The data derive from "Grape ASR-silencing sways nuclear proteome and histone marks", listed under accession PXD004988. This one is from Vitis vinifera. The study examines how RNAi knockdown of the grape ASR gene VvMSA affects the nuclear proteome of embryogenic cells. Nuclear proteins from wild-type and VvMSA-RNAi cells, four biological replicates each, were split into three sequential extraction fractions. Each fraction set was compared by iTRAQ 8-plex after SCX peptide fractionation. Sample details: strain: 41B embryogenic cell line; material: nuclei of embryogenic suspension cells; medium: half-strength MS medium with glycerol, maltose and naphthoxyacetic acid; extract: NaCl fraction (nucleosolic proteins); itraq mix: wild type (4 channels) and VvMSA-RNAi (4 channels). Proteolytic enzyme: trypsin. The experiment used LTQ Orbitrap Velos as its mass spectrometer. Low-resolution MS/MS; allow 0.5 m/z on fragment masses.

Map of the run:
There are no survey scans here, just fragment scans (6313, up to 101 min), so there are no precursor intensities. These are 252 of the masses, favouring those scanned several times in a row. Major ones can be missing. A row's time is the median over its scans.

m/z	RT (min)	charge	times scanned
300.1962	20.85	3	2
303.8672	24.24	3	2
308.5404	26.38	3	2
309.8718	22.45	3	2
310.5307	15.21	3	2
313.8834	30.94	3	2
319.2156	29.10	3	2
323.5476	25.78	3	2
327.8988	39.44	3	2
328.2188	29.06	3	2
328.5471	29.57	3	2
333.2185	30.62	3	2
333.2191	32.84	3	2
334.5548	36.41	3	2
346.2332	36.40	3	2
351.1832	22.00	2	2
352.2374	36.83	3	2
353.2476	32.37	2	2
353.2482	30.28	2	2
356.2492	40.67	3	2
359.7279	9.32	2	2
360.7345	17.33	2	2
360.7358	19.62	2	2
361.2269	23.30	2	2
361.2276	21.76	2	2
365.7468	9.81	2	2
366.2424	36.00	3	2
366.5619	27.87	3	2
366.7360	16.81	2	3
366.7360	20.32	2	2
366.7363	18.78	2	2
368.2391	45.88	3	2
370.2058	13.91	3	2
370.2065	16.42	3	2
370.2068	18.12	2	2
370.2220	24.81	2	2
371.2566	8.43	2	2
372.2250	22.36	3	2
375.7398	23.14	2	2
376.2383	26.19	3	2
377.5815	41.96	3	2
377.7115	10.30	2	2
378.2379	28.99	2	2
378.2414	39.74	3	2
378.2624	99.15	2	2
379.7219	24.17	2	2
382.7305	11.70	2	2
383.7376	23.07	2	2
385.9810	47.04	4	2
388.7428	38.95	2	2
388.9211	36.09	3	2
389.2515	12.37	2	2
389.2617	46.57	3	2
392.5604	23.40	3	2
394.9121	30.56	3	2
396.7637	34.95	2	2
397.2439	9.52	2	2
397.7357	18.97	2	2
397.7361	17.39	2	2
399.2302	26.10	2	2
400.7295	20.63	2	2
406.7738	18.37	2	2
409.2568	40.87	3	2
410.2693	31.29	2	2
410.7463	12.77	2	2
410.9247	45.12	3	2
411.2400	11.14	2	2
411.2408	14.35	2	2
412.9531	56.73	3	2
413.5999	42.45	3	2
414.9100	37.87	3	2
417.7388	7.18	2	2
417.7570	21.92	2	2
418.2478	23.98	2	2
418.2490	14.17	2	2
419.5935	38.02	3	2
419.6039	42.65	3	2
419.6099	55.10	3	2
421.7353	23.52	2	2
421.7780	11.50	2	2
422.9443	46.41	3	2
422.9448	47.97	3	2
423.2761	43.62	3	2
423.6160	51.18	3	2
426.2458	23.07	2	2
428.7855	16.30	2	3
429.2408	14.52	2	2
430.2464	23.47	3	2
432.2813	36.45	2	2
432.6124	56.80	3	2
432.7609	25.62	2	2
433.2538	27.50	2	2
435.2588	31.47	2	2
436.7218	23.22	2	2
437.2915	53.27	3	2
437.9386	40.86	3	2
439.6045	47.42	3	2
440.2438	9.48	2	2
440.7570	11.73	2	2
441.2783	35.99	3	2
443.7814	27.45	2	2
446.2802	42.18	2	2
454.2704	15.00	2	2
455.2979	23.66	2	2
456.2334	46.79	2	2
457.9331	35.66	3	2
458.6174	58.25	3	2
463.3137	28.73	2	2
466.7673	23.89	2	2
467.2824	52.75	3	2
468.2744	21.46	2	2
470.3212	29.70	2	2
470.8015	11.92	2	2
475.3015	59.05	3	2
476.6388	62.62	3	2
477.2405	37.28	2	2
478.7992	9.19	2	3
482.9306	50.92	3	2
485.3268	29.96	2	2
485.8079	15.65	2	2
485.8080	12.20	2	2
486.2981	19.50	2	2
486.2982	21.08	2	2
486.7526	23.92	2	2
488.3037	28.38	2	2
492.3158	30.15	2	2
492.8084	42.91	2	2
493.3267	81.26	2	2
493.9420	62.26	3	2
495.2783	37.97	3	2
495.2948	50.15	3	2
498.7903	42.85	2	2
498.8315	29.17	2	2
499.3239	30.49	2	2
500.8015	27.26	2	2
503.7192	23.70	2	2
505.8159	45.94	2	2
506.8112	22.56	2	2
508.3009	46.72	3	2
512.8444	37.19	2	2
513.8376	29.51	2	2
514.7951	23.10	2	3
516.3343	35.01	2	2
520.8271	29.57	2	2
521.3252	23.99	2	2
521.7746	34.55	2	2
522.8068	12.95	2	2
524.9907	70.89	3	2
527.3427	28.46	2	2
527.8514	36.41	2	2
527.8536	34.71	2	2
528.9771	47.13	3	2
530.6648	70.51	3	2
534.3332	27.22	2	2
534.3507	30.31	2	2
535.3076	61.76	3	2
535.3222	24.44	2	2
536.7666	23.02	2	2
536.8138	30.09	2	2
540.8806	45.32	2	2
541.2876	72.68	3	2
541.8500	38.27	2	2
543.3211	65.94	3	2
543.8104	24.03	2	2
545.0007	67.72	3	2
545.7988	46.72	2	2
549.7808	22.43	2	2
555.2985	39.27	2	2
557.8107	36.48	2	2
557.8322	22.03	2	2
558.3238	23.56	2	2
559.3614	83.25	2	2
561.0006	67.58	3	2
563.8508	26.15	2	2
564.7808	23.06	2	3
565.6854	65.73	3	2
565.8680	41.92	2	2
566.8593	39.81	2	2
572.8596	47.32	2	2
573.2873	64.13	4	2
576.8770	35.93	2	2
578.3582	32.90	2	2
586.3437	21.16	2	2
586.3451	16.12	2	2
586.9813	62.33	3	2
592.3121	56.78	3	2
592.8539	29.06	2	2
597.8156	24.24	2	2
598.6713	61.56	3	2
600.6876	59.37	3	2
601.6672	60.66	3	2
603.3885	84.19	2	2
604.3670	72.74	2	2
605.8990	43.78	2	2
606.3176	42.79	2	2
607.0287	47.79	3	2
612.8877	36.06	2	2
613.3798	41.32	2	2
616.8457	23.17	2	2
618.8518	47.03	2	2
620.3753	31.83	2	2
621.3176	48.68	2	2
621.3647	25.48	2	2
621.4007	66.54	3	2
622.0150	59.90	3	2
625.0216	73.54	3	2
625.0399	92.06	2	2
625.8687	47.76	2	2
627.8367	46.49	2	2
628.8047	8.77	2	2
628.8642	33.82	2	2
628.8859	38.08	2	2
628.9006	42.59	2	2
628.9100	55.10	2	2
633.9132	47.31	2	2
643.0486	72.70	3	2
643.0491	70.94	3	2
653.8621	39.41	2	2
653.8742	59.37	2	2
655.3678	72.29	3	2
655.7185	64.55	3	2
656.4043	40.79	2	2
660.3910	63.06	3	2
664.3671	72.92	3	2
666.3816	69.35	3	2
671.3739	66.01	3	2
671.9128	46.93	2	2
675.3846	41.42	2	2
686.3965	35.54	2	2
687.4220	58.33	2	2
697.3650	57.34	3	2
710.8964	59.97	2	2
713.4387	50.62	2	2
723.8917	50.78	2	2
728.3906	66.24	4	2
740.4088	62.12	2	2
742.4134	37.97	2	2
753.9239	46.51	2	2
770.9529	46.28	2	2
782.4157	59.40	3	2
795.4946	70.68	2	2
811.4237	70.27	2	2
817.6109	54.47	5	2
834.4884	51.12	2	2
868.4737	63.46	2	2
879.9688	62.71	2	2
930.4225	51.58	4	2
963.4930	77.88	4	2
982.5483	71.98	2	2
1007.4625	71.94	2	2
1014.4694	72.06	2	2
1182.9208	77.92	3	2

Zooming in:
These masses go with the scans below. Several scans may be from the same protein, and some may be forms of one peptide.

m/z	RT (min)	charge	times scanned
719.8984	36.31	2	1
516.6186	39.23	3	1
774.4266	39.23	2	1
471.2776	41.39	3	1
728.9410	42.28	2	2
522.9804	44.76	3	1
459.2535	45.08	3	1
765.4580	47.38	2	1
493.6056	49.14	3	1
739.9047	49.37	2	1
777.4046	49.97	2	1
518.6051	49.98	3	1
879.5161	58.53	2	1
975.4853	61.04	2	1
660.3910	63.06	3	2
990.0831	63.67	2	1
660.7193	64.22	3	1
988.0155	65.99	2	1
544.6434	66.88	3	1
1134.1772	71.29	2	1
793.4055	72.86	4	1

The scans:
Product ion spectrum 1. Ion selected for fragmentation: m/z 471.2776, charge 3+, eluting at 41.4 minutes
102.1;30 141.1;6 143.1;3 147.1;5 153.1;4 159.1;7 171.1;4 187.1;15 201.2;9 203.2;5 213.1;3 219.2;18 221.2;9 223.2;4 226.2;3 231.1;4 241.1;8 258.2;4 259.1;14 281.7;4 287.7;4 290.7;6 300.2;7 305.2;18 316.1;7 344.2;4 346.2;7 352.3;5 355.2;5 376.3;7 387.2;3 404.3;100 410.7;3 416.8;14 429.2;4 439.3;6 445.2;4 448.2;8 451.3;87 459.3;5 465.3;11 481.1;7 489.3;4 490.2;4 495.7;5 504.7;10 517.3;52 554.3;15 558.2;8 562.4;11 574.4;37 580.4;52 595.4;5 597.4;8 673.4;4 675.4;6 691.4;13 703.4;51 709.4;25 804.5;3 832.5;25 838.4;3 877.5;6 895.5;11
Best hit: (+304.21)-VLGEEEK(+304.21)
Confidence: 0.99
Source protein: Uncharacterized protein (VitviT2T_009102, A0ABY9C5D3)
Marked peaks:
226.2: y1^2
290.7: y2^2
352.3: b4^2
355.2: y3^2
376.3: a1
404.3: b1
416.8: b5^2
448.2: y5^2
451.3: y1
465.3: prec-18^3
489.3: a2
504.7: y6^2
517.3: b2
562.4: y2-18
574.4: b3
580.4: y2
691.4: y3-18
703.4: b4
709.4: y3
832.5: b5
838.4: y4
877.5: y5-18
895.5: y5

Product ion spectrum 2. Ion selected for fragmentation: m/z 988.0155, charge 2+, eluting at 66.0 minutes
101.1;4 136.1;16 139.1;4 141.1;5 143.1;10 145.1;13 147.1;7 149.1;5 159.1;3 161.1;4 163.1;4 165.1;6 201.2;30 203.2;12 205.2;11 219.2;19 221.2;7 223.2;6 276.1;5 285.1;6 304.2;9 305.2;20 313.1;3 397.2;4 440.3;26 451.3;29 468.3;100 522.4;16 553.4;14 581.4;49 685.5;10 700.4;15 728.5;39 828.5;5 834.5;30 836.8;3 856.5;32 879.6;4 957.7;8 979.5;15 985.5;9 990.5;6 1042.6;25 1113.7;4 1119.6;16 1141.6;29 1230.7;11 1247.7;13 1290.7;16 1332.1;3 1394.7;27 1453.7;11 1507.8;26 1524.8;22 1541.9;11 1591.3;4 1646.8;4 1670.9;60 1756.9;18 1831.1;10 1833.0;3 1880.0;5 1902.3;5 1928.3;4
Best hit: (+304.21)-YLFQEGVC(+45.99)YAK(+304.21)
Confidence: 0.99
Source protein: 40S ribosomal protein S10-1 (RPS10-1_1, A0A438IZ06)
Marked peaks:
136.1: Imm-Y
440.3: a1
451.3: y1
468.3: b1
522.4: y2
553.4: a2
581.4: b2
685.5: y3
700.4: a3
728.5: b3
828.5: a4
834.5: y4
856.5: b4
985.5: b5
990.5: y6
1042.6: b6
1113.7: a7
1119.6: y7
1141.6: b7
1247.7: y8
1290.7: b8
1394.7: y9
1453.7: b9
1507.8: y10
1524.8: b10

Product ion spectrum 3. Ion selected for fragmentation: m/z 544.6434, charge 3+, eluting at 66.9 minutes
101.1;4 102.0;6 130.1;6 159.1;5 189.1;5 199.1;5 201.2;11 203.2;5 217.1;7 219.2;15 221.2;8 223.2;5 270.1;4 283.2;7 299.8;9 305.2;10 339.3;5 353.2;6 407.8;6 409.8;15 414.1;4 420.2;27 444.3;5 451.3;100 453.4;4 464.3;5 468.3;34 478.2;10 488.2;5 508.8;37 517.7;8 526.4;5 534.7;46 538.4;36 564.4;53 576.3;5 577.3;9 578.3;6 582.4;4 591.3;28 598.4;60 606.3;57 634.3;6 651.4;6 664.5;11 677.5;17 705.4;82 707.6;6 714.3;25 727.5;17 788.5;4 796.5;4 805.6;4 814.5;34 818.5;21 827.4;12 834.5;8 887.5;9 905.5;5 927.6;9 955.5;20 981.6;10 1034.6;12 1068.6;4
Best hit: (+304.21)-DWVLSEFK(+304.21)
Confidence: 0.99
Source protein: RNA helicase (Os01g0197200_0, A0A438K7L5)
Marked peaks:
159.1: Imm-W
299.8: y2^2
407.8: y4^2
409.8: b4^2
420.2: b1
444.3: b5-18^2
451.3: y1
453.4: b5^2
464.3: y5^2
508.8: b6-18^2
517.7: b6^2
582.4: b7-18^2
591.3: b7^2
598.4: y2
606.3: b2
677.5: a3
705.4: b3
727.5: y3
796.5: y4-18
814.5: y4
818.5: b4
887.5: b5-18
905.5: b5
927.6: y5
1034.6: b6

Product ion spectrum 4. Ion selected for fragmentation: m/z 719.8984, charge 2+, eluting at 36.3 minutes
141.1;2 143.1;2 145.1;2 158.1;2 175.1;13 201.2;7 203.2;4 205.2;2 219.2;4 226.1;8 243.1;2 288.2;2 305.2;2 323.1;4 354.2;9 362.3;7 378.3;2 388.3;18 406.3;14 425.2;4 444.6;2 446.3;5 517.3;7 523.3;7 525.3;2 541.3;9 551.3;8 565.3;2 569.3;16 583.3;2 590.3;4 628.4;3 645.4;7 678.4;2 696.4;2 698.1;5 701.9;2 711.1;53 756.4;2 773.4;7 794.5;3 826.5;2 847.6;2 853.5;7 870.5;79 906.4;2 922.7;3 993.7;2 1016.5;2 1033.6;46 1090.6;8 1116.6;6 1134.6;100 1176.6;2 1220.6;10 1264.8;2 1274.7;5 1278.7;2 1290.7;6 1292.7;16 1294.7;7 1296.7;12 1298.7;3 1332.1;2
Best hit: (+304.21)-TYPQQAGTIR
Confidence: 0.99
Source protein: Eukaryotic translation initiation factor 5A (VitviT2T_026199, A0ABY9DLR6)
Marked peaks:
175.1: y1
288.2: y2
323.1: y6^2
378.3: a1
406.3: b1
446.3: y4
541.3: a2
551.3: b2-18
569.3: b2
628.4: y6-17
645.4: y6
711.1: prec-18^2
756.4: y7-17
773.4: y7
794.5: b4
853.5: y8-17
870.5: y8
1016.5: y9-17
1033.6: y9
1134.6: b8-17
1264.8: b9

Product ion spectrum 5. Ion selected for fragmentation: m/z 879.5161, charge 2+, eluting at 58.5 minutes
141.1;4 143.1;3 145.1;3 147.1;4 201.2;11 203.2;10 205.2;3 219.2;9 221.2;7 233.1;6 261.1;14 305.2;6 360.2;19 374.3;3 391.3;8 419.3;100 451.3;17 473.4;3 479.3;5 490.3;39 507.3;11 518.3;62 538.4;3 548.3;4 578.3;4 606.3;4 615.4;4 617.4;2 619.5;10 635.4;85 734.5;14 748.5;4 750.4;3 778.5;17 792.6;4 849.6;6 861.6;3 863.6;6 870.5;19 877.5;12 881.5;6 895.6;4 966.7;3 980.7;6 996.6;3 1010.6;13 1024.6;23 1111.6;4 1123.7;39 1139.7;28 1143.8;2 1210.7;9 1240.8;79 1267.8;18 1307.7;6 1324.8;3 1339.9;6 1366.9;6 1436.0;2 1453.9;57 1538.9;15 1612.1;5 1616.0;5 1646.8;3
Best hit: (+304.21)-NVPYVFVPSK(+304.21)
Confidence: 0.90
Source protein: Ribosomal protein eL8/eL30/eS12/Gadd45 domain-containing protein (VitviT2T_016645, A0ABY9CTY9)
Marked peaks:
391.3: a1
419.3: b1
451.3: y1
490.3: a2
518.3: b2
538.4: y2
615.4: b3
617.4: y3-18
635.4: y3
734.5: y4
750.4: a4
778.5: b4
849.6: a5
863.6: y5-18
870.5: prec-18^2
877.5: b5
881.5: y5
980.7: y6
996.6: a6
1024.6: b6
1123.7: b7
1143.8: y7
1240.8: y8
1307.7: b9
1339.9: y9

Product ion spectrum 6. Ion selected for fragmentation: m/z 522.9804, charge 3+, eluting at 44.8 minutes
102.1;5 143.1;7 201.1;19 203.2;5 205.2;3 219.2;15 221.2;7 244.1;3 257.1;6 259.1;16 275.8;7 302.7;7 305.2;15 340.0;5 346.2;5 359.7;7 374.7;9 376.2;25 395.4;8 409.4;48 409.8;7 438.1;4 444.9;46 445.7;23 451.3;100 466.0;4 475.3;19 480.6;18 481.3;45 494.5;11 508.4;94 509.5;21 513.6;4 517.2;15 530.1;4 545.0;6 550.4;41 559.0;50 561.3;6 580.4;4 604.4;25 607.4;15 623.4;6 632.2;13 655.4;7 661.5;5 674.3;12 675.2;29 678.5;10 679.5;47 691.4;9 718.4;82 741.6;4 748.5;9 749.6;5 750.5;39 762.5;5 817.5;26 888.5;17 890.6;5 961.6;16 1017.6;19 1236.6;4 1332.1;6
Best hit: (+304.21)-AVENVAEVK(+304.21)
Confidence: 0.99
Source protein: Translocase of chloroplast 120, chloroplastic (TOC120_0, A0A438IIY9)
Marked peaks:
275.8: y2^2
359.7: b4^2
376.2: b1
409.4: b5^2
444.9: b6^2
451.3: y1
475.3: b2
517.2: prec-18^3
550.4: y2
559.0: b8^2
604.4: b3
661.5: y3-18
679.5: y3
718.4: b4
750.5: y4
817.5: b5
888.5: b6
1017.6: b7

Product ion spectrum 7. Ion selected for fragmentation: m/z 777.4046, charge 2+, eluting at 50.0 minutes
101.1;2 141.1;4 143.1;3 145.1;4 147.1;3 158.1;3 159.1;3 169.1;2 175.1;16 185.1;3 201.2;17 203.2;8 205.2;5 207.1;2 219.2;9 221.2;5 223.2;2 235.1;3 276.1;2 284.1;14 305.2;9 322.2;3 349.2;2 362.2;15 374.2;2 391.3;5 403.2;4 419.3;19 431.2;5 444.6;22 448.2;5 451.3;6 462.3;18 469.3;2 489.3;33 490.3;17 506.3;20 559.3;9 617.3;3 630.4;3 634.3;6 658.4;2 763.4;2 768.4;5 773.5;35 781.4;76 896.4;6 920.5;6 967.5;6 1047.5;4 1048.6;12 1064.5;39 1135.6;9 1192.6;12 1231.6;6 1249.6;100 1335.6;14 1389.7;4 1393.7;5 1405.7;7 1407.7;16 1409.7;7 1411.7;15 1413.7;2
Best hit: (+304.21)-GGAPADFQPSFR
Confidence: 0.99
Source protein: 40S ribosomal protein S10-1 (RPS10-1_1, A0A438IZ06)
Marked peaks:
158.1: y1-17
175.1: y1
305.2: y2-17
322.2: y2
362.2: b1
419.3: b2
462.3: a3
489.3: y4-17
490.3: b3
506.3: y4
559.3: y10-18^2 or a4
617.3: y5-17
630.4: a5
634.3: y5
658.4: b5
763.4: y6-18
768.4: prec-18^2
773.5: b6
781.4: y6
896.4: y7
920.5: b7
967.5: y8
1047.5: y9-17
1048.6: b8
1064.5: y9
1135.6: y10
1192.6: y11

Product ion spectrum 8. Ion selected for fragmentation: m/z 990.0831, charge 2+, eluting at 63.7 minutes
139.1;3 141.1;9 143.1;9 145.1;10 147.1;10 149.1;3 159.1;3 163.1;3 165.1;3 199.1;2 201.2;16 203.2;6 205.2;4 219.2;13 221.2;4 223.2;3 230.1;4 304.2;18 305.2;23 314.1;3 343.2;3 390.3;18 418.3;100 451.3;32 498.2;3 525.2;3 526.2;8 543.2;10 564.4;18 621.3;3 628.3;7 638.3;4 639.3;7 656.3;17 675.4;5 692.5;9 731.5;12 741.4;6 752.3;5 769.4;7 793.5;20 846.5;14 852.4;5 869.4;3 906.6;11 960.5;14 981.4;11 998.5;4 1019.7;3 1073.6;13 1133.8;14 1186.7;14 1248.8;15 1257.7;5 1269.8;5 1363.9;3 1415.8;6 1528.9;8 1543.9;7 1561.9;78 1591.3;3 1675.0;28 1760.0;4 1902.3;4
Best hit: (+304.21)-LPTDDNLLTQIK(+304.21)
Confidence: 0.99
Source protein: Eukaryotic translation initiation factor 5A (VitviT2T_026199, A0ABY9DLR6)
Marked peaks:
390.3: a1
418.3: b1
451.3: y1
564.4: y2
675.4: y3-17
692.5: y3
731.5: b4
793.5: y4
846.5: b5
906.6: y5
960.5: b6
981.4: prec-18^2
1019.7: y6
1073.6: b7
1133.8: y7
1186.7: b8
1248.8: y8
1269.8: b9-18
1363.9: y9
1415.8: b10
1528.9: b11
1543.9: y11-18
1561.9: y11

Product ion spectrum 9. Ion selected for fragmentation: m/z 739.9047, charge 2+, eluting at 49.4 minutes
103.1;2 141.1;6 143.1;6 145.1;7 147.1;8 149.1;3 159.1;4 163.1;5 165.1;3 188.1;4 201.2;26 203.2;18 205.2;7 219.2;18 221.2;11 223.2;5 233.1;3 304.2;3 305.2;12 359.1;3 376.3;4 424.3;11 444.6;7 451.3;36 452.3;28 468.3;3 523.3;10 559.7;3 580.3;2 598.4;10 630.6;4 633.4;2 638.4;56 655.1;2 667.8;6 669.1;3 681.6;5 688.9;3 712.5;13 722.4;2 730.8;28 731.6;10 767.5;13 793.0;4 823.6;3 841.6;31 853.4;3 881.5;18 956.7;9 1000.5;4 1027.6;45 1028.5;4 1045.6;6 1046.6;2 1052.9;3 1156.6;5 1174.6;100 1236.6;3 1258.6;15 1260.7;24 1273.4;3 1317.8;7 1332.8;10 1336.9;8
Best hit: (+304.21)-FADENFK(+304.21)
Confidence: 0.99
Source protein: Peptidyl-prolyl cis-trans isomerase (VitviT2T_008323, A0ABY9C266)
Marked peaks:
424.3: a1
451.3: y1
452.3: b1
523.3: b2
598.4: y2
638.4: b3
712.5: y3
730.8: prec-18^2
767.5: b4
823.6: y4-18
841.6: y4
881.5: b5
956.7: y5
1027.6: y6
1028.5: b6

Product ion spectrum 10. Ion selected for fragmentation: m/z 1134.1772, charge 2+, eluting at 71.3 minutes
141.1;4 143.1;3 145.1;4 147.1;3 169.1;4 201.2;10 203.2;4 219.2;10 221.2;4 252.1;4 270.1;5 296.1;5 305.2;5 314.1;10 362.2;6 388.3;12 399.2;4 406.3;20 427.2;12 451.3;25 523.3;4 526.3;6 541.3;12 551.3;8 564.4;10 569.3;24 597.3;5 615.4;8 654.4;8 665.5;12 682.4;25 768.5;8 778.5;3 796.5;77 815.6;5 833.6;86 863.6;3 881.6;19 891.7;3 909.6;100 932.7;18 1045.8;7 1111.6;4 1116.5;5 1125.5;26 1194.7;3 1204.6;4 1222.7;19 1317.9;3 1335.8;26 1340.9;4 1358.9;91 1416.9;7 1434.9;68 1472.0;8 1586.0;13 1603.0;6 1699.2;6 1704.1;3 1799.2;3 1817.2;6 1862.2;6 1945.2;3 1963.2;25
Best hit: (+304.21)-TYLNLPSEIVPATLK(+304.21)
Confidence: 0.99
Source protein: 40S ribosomal protein S10-1 (RPS10-1_1, A0A438IZ06)
Marked peaks:
406.3: b1
451.3: y1
523.3: y7^2
541.3: a2
551.3: b2-18
564.4: y2
569.3: b2
654.4: a3
665.5: y3
682.4: b3
768.5: a4
778.5: b4-18
796.5: b4
815.6: y5-18
833.6: y5
881.6: a5
891.7: b5-18
909.6: b5
932.7: y6
1045.8: y7
1125.5: prec-18^2
1194.7: a8
1204.6: b8-18
1222.7: b8
1317.9: b9-18
1335.8: b9
1340.9: y10-18
1358.9: y10
1416.9: b10-18
1434.9: b10
1472.0: y11
1586.0: y12
1603.0: b12
1699.2: y13
1704.1: b13
1799.2: b14-18
1817.2: b14
1862.2: y14

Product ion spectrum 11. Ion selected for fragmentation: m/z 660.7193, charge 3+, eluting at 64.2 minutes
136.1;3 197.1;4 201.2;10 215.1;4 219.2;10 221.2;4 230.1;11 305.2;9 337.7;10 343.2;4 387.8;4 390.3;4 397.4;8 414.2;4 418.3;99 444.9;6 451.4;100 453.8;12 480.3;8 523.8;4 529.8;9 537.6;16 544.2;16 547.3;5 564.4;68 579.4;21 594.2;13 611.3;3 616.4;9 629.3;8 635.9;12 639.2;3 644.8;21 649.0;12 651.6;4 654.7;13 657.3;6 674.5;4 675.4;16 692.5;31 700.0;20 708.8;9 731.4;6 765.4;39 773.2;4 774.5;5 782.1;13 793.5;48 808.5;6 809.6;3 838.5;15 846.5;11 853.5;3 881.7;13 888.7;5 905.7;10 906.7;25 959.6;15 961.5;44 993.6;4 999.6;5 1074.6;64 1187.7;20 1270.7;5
Against scan 8, the neutral mass is about 0.98 Da heavier. The peaks in common include that scan's b1, b4, b5, y1, y2, y3, y4 and y5.
Best hit: (+304.21)-LPTDDN(+0.98)LLTQIK(+304.21)
Confidence: 0.99
Source protein: Eukaryotic translation initiation factor 5A (VitviT2T_026199, A0ABY9DLR6)
Marked peaks:
390.3: a1
397.4: y4^2
418.3: b1
451.4: y1
453.8: y5^2
537.6: b7^2
564.4: y2
594.2: b8^2
616.4: b3
635.9: b9-18^2
644.8: b9^2
654.7: prec-18^3
675.4: y3-17
692.5: y3
700.0: b10-18^2
708.8: b10^2
731.4: b4
765.4: b11^2
782.1: y11^2
793.5: y4
846.5: b5
888.7: y5-18
906.7: y5
961.5: b6
1074.6: b7
1187.7: b8
1270.7: b9-18

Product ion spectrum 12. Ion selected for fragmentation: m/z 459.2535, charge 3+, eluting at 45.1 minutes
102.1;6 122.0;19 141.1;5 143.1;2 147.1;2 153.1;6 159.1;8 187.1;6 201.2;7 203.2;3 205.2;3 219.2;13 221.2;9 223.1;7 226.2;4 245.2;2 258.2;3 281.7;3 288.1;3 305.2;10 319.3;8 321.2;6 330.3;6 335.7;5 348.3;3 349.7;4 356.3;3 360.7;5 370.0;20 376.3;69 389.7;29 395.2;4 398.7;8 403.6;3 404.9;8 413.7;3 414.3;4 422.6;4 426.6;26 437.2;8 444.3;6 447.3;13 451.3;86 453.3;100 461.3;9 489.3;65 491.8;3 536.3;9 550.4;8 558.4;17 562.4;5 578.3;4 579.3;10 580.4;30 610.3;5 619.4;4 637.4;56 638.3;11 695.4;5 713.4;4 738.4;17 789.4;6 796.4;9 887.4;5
Best hit: (+304.21)-ALC(+45.99)TGEK(+304.21)
Confidence: 0.99
Source protein: Peptidyl-prolyl cis-trans isomerase (VitviT2T_008323, A0ABY9C266)
Marked peaks:
226.2: y1^2
319.3: y3^2
348.3: a1
370.0: y4^2
376.3: b1
389.7: b5-18^2
398.7: b5^2
444.3: y5^2
451.3: y1
453.3: prec-18^3
461.3: a2
489.3: b2
562.4: y2-18
580.4: y2
610.3: a3
619.4: y3-18
637.4: y3
738.4: y4
796.4: b5
887.4: y5

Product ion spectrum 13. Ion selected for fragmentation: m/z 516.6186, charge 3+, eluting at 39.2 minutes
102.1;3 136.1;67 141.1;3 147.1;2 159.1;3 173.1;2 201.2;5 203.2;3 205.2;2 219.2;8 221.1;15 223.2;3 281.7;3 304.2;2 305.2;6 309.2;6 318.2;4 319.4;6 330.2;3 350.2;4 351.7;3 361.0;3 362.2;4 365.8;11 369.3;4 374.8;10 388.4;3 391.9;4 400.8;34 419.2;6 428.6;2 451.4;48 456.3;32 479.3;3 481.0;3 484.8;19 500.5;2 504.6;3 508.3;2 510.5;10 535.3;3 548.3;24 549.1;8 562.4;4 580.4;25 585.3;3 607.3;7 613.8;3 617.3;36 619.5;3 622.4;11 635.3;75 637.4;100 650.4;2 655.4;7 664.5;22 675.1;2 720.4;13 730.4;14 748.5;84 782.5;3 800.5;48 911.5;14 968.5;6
Best hit: (+304.21)-GGESIYGEK(+304.21)
Confidence: 0.99
Source protein: Peptidyl-prolyl cis-trans isomerase (VitviT2T_008323, A0ABY9C266)
Marked peaks:
136.1: Imm-Y
309.2: b4-18^2
318.2: b4^2
362.2: b1
365.8: b5-18^2
374.8: b5^2
400.8: y4^2
419.2: b2
451.4: y1
456.3: b6^2
484.8: b7^2
510.5: prec-18^3
548.3: b3
549.1: b3+i
562.4: y2-18
580.4: y2
617.3: b4-18
619.5: y3-18
635.3: b4
637.4: y3
720.4: a5
730.4: b5-18
748.5: b5
800.5: y4
911.5: b6
968.5: b7

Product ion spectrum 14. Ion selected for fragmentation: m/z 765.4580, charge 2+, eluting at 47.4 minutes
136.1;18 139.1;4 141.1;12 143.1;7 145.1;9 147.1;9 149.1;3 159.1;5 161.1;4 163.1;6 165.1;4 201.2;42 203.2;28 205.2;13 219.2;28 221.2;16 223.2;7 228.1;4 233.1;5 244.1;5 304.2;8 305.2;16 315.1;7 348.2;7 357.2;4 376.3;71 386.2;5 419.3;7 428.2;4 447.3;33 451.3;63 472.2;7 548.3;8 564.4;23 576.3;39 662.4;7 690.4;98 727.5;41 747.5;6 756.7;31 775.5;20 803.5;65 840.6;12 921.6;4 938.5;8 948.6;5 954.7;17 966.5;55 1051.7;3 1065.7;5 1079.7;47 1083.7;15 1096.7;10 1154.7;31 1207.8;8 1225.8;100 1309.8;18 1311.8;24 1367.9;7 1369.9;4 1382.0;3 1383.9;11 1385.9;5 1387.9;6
Best hit: (+304.21)-AAENIYIK(+304.21)
Confidence: 0.99
Source protein: Uncharacterized protein (VitviT2T_009102, A0ABY9C5D3)
Marked peaks:
136.1: Imm-Y
348.2: a1
376.3: b1
419.3: a2
447.3: b2
451.3: y1
548.3: a3
564.4: y2
576.3: b3
662.4: a4
690.4: b4
727.5: y3
756.7: prec-18^2
775.5: a5
803.5: b5
840.6: y4
938.5: a6
948.6: b6-18
954.7: y5
966.5: b6
1051.7: a7
1065.7: y6-18
1079.7: b7
1083.7: y6
1154.7: y7

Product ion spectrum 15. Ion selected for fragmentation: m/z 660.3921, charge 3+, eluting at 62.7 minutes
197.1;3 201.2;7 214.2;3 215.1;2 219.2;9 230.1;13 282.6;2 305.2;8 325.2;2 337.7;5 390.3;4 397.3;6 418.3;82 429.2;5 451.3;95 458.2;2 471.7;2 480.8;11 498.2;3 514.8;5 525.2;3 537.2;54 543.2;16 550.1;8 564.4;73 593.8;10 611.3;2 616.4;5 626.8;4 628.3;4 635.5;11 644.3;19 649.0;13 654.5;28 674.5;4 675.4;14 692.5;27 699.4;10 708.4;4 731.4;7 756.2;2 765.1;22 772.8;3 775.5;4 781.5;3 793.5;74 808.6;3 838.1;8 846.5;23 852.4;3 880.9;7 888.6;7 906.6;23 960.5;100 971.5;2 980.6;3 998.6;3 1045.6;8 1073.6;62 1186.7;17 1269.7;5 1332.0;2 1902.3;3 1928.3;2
Same neutral mass as scan 8, at another charge. The peaks in common include scan 8's b6, b7, b8, y1, y2, y3, y4 and y5.
Best hit: (+304.21)-LPTDDNLLTQIK(+304.21)
Confidence: 0.99
Source protein: Eukaryotic translation initiation factor 5A (VitviT2T_026199, A0ABY9DLR6)
Marked peaks:
390.3: a1
397.3: y4^2
418.3: b1
451.3: y1
471.7: b6-18^2
480.8: b6^2
537.2: b7^2
564.4: y2
593.8: b8^2
616.4: b3
635.5: b9-18^2
644.3: b9^2
654.5: prec-18^3
674.5: y3-18
675.4: y3-17
692.5: y3
699.4: b10-18^2
708.4: b10^2
731.4: b4
756.2: b11-18^2
765.1: b11^2
775.5: y4-18
781.5: y11^2
793.5: y4
846.5: b5
888.6: y5-18
906.6: y5
960.5: b6
1045.6: a7
1073.6: b7
1186.7: b8
1269.7: b9-18

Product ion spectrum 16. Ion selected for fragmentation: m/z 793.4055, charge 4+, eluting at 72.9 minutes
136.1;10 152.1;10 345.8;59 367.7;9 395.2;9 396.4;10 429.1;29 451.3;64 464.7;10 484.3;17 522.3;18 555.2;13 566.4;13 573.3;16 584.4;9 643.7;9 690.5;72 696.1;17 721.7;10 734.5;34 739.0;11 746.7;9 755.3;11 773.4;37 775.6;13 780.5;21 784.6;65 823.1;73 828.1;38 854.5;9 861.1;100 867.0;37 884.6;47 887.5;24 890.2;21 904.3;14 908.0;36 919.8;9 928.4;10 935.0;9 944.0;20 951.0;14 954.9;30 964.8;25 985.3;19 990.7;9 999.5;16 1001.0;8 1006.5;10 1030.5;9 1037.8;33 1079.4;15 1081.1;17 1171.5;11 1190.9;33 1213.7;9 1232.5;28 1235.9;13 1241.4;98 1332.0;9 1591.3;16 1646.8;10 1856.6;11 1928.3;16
Best hit: EATEAAPTAAEEIIEVTSAASHEATPAAK(+304.21)
Confidence: 0.90
Source protein: Cytochrome c oxidase subunit 6b-1 (VitviT2T_019141, A0ABY9D2N5)
Marked peaks:
345.8: y4^2
396.4: y5^2
451.3: y1
484.3: b5-18
522.3: y2
555.2: b6-18
573.3: b6
690.5: y4
773.4: y13^2 or y5-18
823.1: y14^2
867.0: y23^3
887.5: y15^2
944.0: y16^2
1001.0: y17^2
1171.5: b12
1190.9: b24^2
1241.4: b25^2

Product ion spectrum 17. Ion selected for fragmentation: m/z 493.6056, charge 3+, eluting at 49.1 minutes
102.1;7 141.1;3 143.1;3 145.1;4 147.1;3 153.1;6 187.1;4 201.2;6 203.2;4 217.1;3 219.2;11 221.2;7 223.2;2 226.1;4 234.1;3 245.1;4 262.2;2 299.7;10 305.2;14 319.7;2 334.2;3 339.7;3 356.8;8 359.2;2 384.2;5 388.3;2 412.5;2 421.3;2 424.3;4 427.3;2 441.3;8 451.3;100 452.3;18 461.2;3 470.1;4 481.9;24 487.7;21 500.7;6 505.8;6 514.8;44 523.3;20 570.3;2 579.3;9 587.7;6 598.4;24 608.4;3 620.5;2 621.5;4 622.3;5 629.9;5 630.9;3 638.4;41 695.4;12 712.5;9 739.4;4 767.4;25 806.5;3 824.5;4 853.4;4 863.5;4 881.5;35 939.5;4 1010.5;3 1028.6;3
The same neutral mass as scan 9, at another charge and at about the same time. Recurring here: scan 9's b2, b3, b4, b5, b6, y1, y2 and y3.
Best hit: (+304.21)-FADENFK(+304.21)
Confidence: 0.99
Source protein: Peptidyl-prolyl cis-trans isomerase (VitviT2T_008323, A0ABY9C266)
Marked peaks:
299.7: y2^2
356.8: y3^2
384.2: b4^2
424.3: a1
441.3: b5^2
451.3: y1
487.7: prec-18^3
523.3: b2
598.4: y2
638.4: b3
695.4: y3-17
712.5: y3
767.4: b4
824.5: y4-17
863.5: b5-18
881.5: b5
939.5: y5-17
1028.6: b6

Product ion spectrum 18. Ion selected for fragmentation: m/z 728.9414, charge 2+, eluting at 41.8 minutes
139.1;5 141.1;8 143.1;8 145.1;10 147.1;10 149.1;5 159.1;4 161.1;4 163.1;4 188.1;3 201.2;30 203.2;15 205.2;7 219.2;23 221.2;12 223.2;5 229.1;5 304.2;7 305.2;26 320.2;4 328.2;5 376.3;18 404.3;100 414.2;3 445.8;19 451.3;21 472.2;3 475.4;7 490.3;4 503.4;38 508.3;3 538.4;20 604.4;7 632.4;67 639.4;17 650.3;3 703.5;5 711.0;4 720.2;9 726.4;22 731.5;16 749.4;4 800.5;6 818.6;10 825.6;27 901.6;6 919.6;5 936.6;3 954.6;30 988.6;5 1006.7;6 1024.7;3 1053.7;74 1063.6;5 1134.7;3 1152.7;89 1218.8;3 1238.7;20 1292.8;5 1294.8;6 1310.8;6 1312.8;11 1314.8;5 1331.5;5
Best hit: (+304.21)-VVEVSTSK(+304.21)
Confidence: 0.99
Source protein: Eukaryotic translation initiation factor 5A (VitviT2T_026199, A0ABY9DLR6)
Marked peaks:
376.3: a1
404.3: b1
451.3: y1
475.4: a2
503.4: b2
538.4: y2
604.4: a3
632.4: b3
639.4: y3
703.5: a4
720.2: prec-18^2
726.4: y4
731.5: b4
800.5: b5-18
818.6: b5
825.6: y5
901.6: b6-18
919.6: b6
936.6: y6-18
954.6: y6
988.6: b7-18
1006.7: b7
1053.7: y7

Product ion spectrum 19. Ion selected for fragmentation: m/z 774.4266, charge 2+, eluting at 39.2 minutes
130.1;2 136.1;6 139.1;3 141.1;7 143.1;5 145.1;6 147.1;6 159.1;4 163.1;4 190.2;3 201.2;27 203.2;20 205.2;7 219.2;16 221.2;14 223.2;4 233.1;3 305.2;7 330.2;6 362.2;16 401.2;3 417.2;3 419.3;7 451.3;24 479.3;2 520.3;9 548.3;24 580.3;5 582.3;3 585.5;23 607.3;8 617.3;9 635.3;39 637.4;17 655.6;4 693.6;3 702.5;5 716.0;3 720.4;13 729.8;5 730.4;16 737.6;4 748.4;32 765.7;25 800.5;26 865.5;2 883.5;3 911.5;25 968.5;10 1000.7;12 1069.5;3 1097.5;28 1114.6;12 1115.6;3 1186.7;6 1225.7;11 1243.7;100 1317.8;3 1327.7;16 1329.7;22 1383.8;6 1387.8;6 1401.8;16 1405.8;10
Same neutral mass as scan 13, in a different charge state and at about the same time. Recurring here: that scan's b4, b5, b6, b7, y1, y2, y3 and y4.
Best hit: (+304.21)-GGESIYGEK(+304.21)
Confidence: 0.99
Source protein: Peptidyl-prolyl cis-trans isomerase (VitviT2T_008323, A0ABY9C266)
Marked peaks:
136.1: Imm-Y
362.2: b1
401.2: b2-18
419.3: b2
451.3: y1
520.3: a3
548.3: b3
580.3: y2
607.3: a4
617.3: b4-18
635.3: b4
637.4: y3
720.4: a5
730.4: b5-18
748.4: b5
765.7: prec-18^2
800.5: y4
883.5: a6
911.5: b6
968.5: b7
1000.7: y6
1069.5: a8
1097.5: b8
1186.7: y8

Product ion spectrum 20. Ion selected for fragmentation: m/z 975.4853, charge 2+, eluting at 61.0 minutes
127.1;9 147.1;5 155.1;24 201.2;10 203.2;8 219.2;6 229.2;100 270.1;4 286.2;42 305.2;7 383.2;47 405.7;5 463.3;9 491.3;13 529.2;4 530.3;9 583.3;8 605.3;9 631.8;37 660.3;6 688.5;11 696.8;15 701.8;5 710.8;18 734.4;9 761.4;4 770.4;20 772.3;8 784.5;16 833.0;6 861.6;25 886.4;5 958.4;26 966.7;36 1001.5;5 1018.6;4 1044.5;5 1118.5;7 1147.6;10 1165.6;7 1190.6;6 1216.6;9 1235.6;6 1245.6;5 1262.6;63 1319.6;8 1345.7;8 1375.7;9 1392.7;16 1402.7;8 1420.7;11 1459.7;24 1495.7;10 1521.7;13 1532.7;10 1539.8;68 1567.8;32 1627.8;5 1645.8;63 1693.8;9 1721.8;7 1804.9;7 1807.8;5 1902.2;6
Best hit: (+304.21)-WNEQREN(+0.98)GTFPGPL
Confidence: 0.99
Source protein: Cytochrome c oxidase subunit 6b-1 (VitviT2T_019141, A0ABY9D2N5)
Marked peaks:
229.2: y2
286.2: y3
383.2: y4
463.3: a1
491.3: b1
530.3: y5
605.3: b2
631.8: b7^2
660.3: b8^2
688.5: y7
710.8: b9^2
734.4: b3
784.5: b10^2
833.0: b11^2
861.6: b12^2
966.7: prec-18^2
1001.5: b5-17
1018.6: b5
1147.6: b6
1216.6: y11
1245.6: b7-17
1262.6: b7
1319.6: b8
1345.7: y12
1392.7: a9
1402.7: b9-18
1420.7: b9
1459.7: y13
1539.8: a10
1567.8: b10
1693.8: a12
1721.8: b12

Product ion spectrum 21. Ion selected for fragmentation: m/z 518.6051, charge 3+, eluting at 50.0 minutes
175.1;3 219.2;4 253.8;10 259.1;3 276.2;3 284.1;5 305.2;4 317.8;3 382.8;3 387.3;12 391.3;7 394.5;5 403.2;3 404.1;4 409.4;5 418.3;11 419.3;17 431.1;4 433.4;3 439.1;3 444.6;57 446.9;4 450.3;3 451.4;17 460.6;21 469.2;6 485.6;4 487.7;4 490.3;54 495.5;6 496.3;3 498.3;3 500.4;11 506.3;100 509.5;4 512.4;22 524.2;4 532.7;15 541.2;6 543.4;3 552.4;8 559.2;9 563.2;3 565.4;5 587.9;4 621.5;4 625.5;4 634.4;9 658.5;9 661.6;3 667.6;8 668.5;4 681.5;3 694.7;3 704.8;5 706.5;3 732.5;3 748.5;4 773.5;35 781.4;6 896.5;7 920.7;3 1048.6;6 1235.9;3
Same neutral mass as scan 7, in a different charge state and at about the same time. The peaks in common include scan 7's b6, b7, b8, y1, y4, y5, y6 and y7.
Best hit: (+304.21)-GGAPADFQPSFR
Confidence: 0.99
Source protein: 40S ribosomal protein S10-1 (RPS10-1_1, A0A438IZ06)
Marked peaks:
175.1: y1
253.8: y4^2
305.2: y2-17
317.8: y5^2
387.3: b6^2
409.4: y3
419.3: b2
460.6: b7^2
490.3: b3
506.3: y4
532.7: y9^2
559.2: y10-18^2
634.4: y5
658.5: b5
773.5: b6
781.4: y6
896.5: y7
920.7: b7
1048.6: b8

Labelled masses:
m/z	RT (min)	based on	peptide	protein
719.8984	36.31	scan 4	(+304.21)-TYPQQAGTIR	Eukaryotic translation initiation factor 5A (A0ABY9DLR6)
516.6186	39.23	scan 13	(+304.21)-GGESIYGEK(+304.21)	Peptidyl-prolyl cis-trans isomerase (A0ABY9C266)
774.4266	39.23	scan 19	(+304.21)-GGESIYGEK(+304.21)	Peptidyl-prolyl cis-trans isomerase (A0ABY9C266)
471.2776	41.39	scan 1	(+304.21)-VLGEEEK(+304.21)	Uncharacterized protein (A0ABY9C5D3)
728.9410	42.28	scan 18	(+304.21)-VVEVSTSK(+304.21)	Eukaryotic translation initiation factor 5A (A0ABY9DLR6)
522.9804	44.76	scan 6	(+304.21)-AVENVAEVK(+304.21)	Translocase of chloroplast 120, chloroplastic (A0A438IIY9)
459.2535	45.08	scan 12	(+304.21)-ALC(+45.99)TGEK(+304.21)	Peptidyl-prolyl cis-trans isomerase (A0ABY9C266)
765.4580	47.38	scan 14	(+304.21)-AAENIYIK(+304.21)	Uncharacterized protein (A0ABY9C5D3)
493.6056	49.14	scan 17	(+304.21)-FADENFK(+304.21)	Peptidyl-prolyl cis-trans isomerase (A0ABY9C266)
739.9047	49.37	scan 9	(+304.21)-FADENFK(+304.21)	Peptidyl-prolyl cis-trans isomerase (A0ABY9C266)
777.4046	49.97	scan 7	(+304.21)-GGAPADFQPSFR	40S ribosomal protein S10-1 (A0A438IZ06)
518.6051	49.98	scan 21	(+304.21)-GGAPADFQPSFR	40S ribosomal protein S10-1 (A0A438IZ06)
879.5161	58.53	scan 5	(+304.21)-NVPYVFVPSK(+304.21)	Ribosomal protein eL8/eL30/eS12/Gadd45 domain-containing protein (A0ABY9CTY9)
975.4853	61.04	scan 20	(+304.21)-WNEQREN(+0.98)GTFPGPL	Cytochrome c oxidase subunit 6b-1 (A0ABY9D2N5)
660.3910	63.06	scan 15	(+304.21)-LPTDDNLLTQIK(+304.21)	Eukaryotic translation initiation factor 5A (A0ABY9DLR6)
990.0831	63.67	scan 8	(+304.21)-LPTDDNLLTQIK(+304.21)	Eukaryotic translation initiation factor 5A (A0ABY9DLR6)
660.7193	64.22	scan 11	(+304.21)-LPTDDN(+0.98)LLTQIK(+304.21)	Eukaryotic translation initiation factor 5A (A0ABY9DLR6)
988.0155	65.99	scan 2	(+304.21)-YLFQEGVC(+45.99)YAK(+304.21)	40S ribosomal protein S10-1 (A0A438IZ06)
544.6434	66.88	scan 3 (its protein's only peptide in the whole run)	(+304.21)-DWVLSEFK(+304.21)	RNA helicase (A0A438K7L5) (rests on one peptide)
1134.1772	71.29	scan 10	(+304.21)-TYLNLPSEIVPATLK(+304.21)	40S ribosomal protein S10-1 (A0A438IZ06)
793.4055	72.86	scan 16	EATEAAPTAAEEIIEVTSAASHEATPAAK(+304.21)	Cytochrome c oxidase subunit 6b-1 (A0ABY9D2N5)

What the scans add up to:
- Scans 1 and 14: 2 peptides of Uncharacterized protein (VitviT2T_009102, A0ABY9C5D3). These scans cover residues 116-130 of its 182 residues.
- Scans 2, 7, 10 and 21: 3 peptides of 40S ribosomal protein S10-1 (RPS10-1_1, A0A438IZ06). These scans cover residues 75-85, 116-130 and 183-194 of its 283 residues.
- Scans 4, 8, 11, 15 and 18: 3 peptides of Eukaryotic translation initiation factor 5A (VitviT2T_026199, A0ABY9DLR6). These scans cover residues 19-28, 42-49 and 117-128 of its 159 residues.
- Scans 9, 12, 13, 17 and 19: 3 peptides of Peptidyl-prolyl cis-trans isomerase (VitviT2T_008323, A0ABY9C266). These scans cover residues 68-74 and 111-126 of its 203 residues.
- Scans 16 and 20: 2 peptides of Cytochrome c oxidase subunit 6b-1 (VitviT2T_019141, A0ABY9D2N5). These scans cover residues 342-370 and 463-476 of its 476 residues.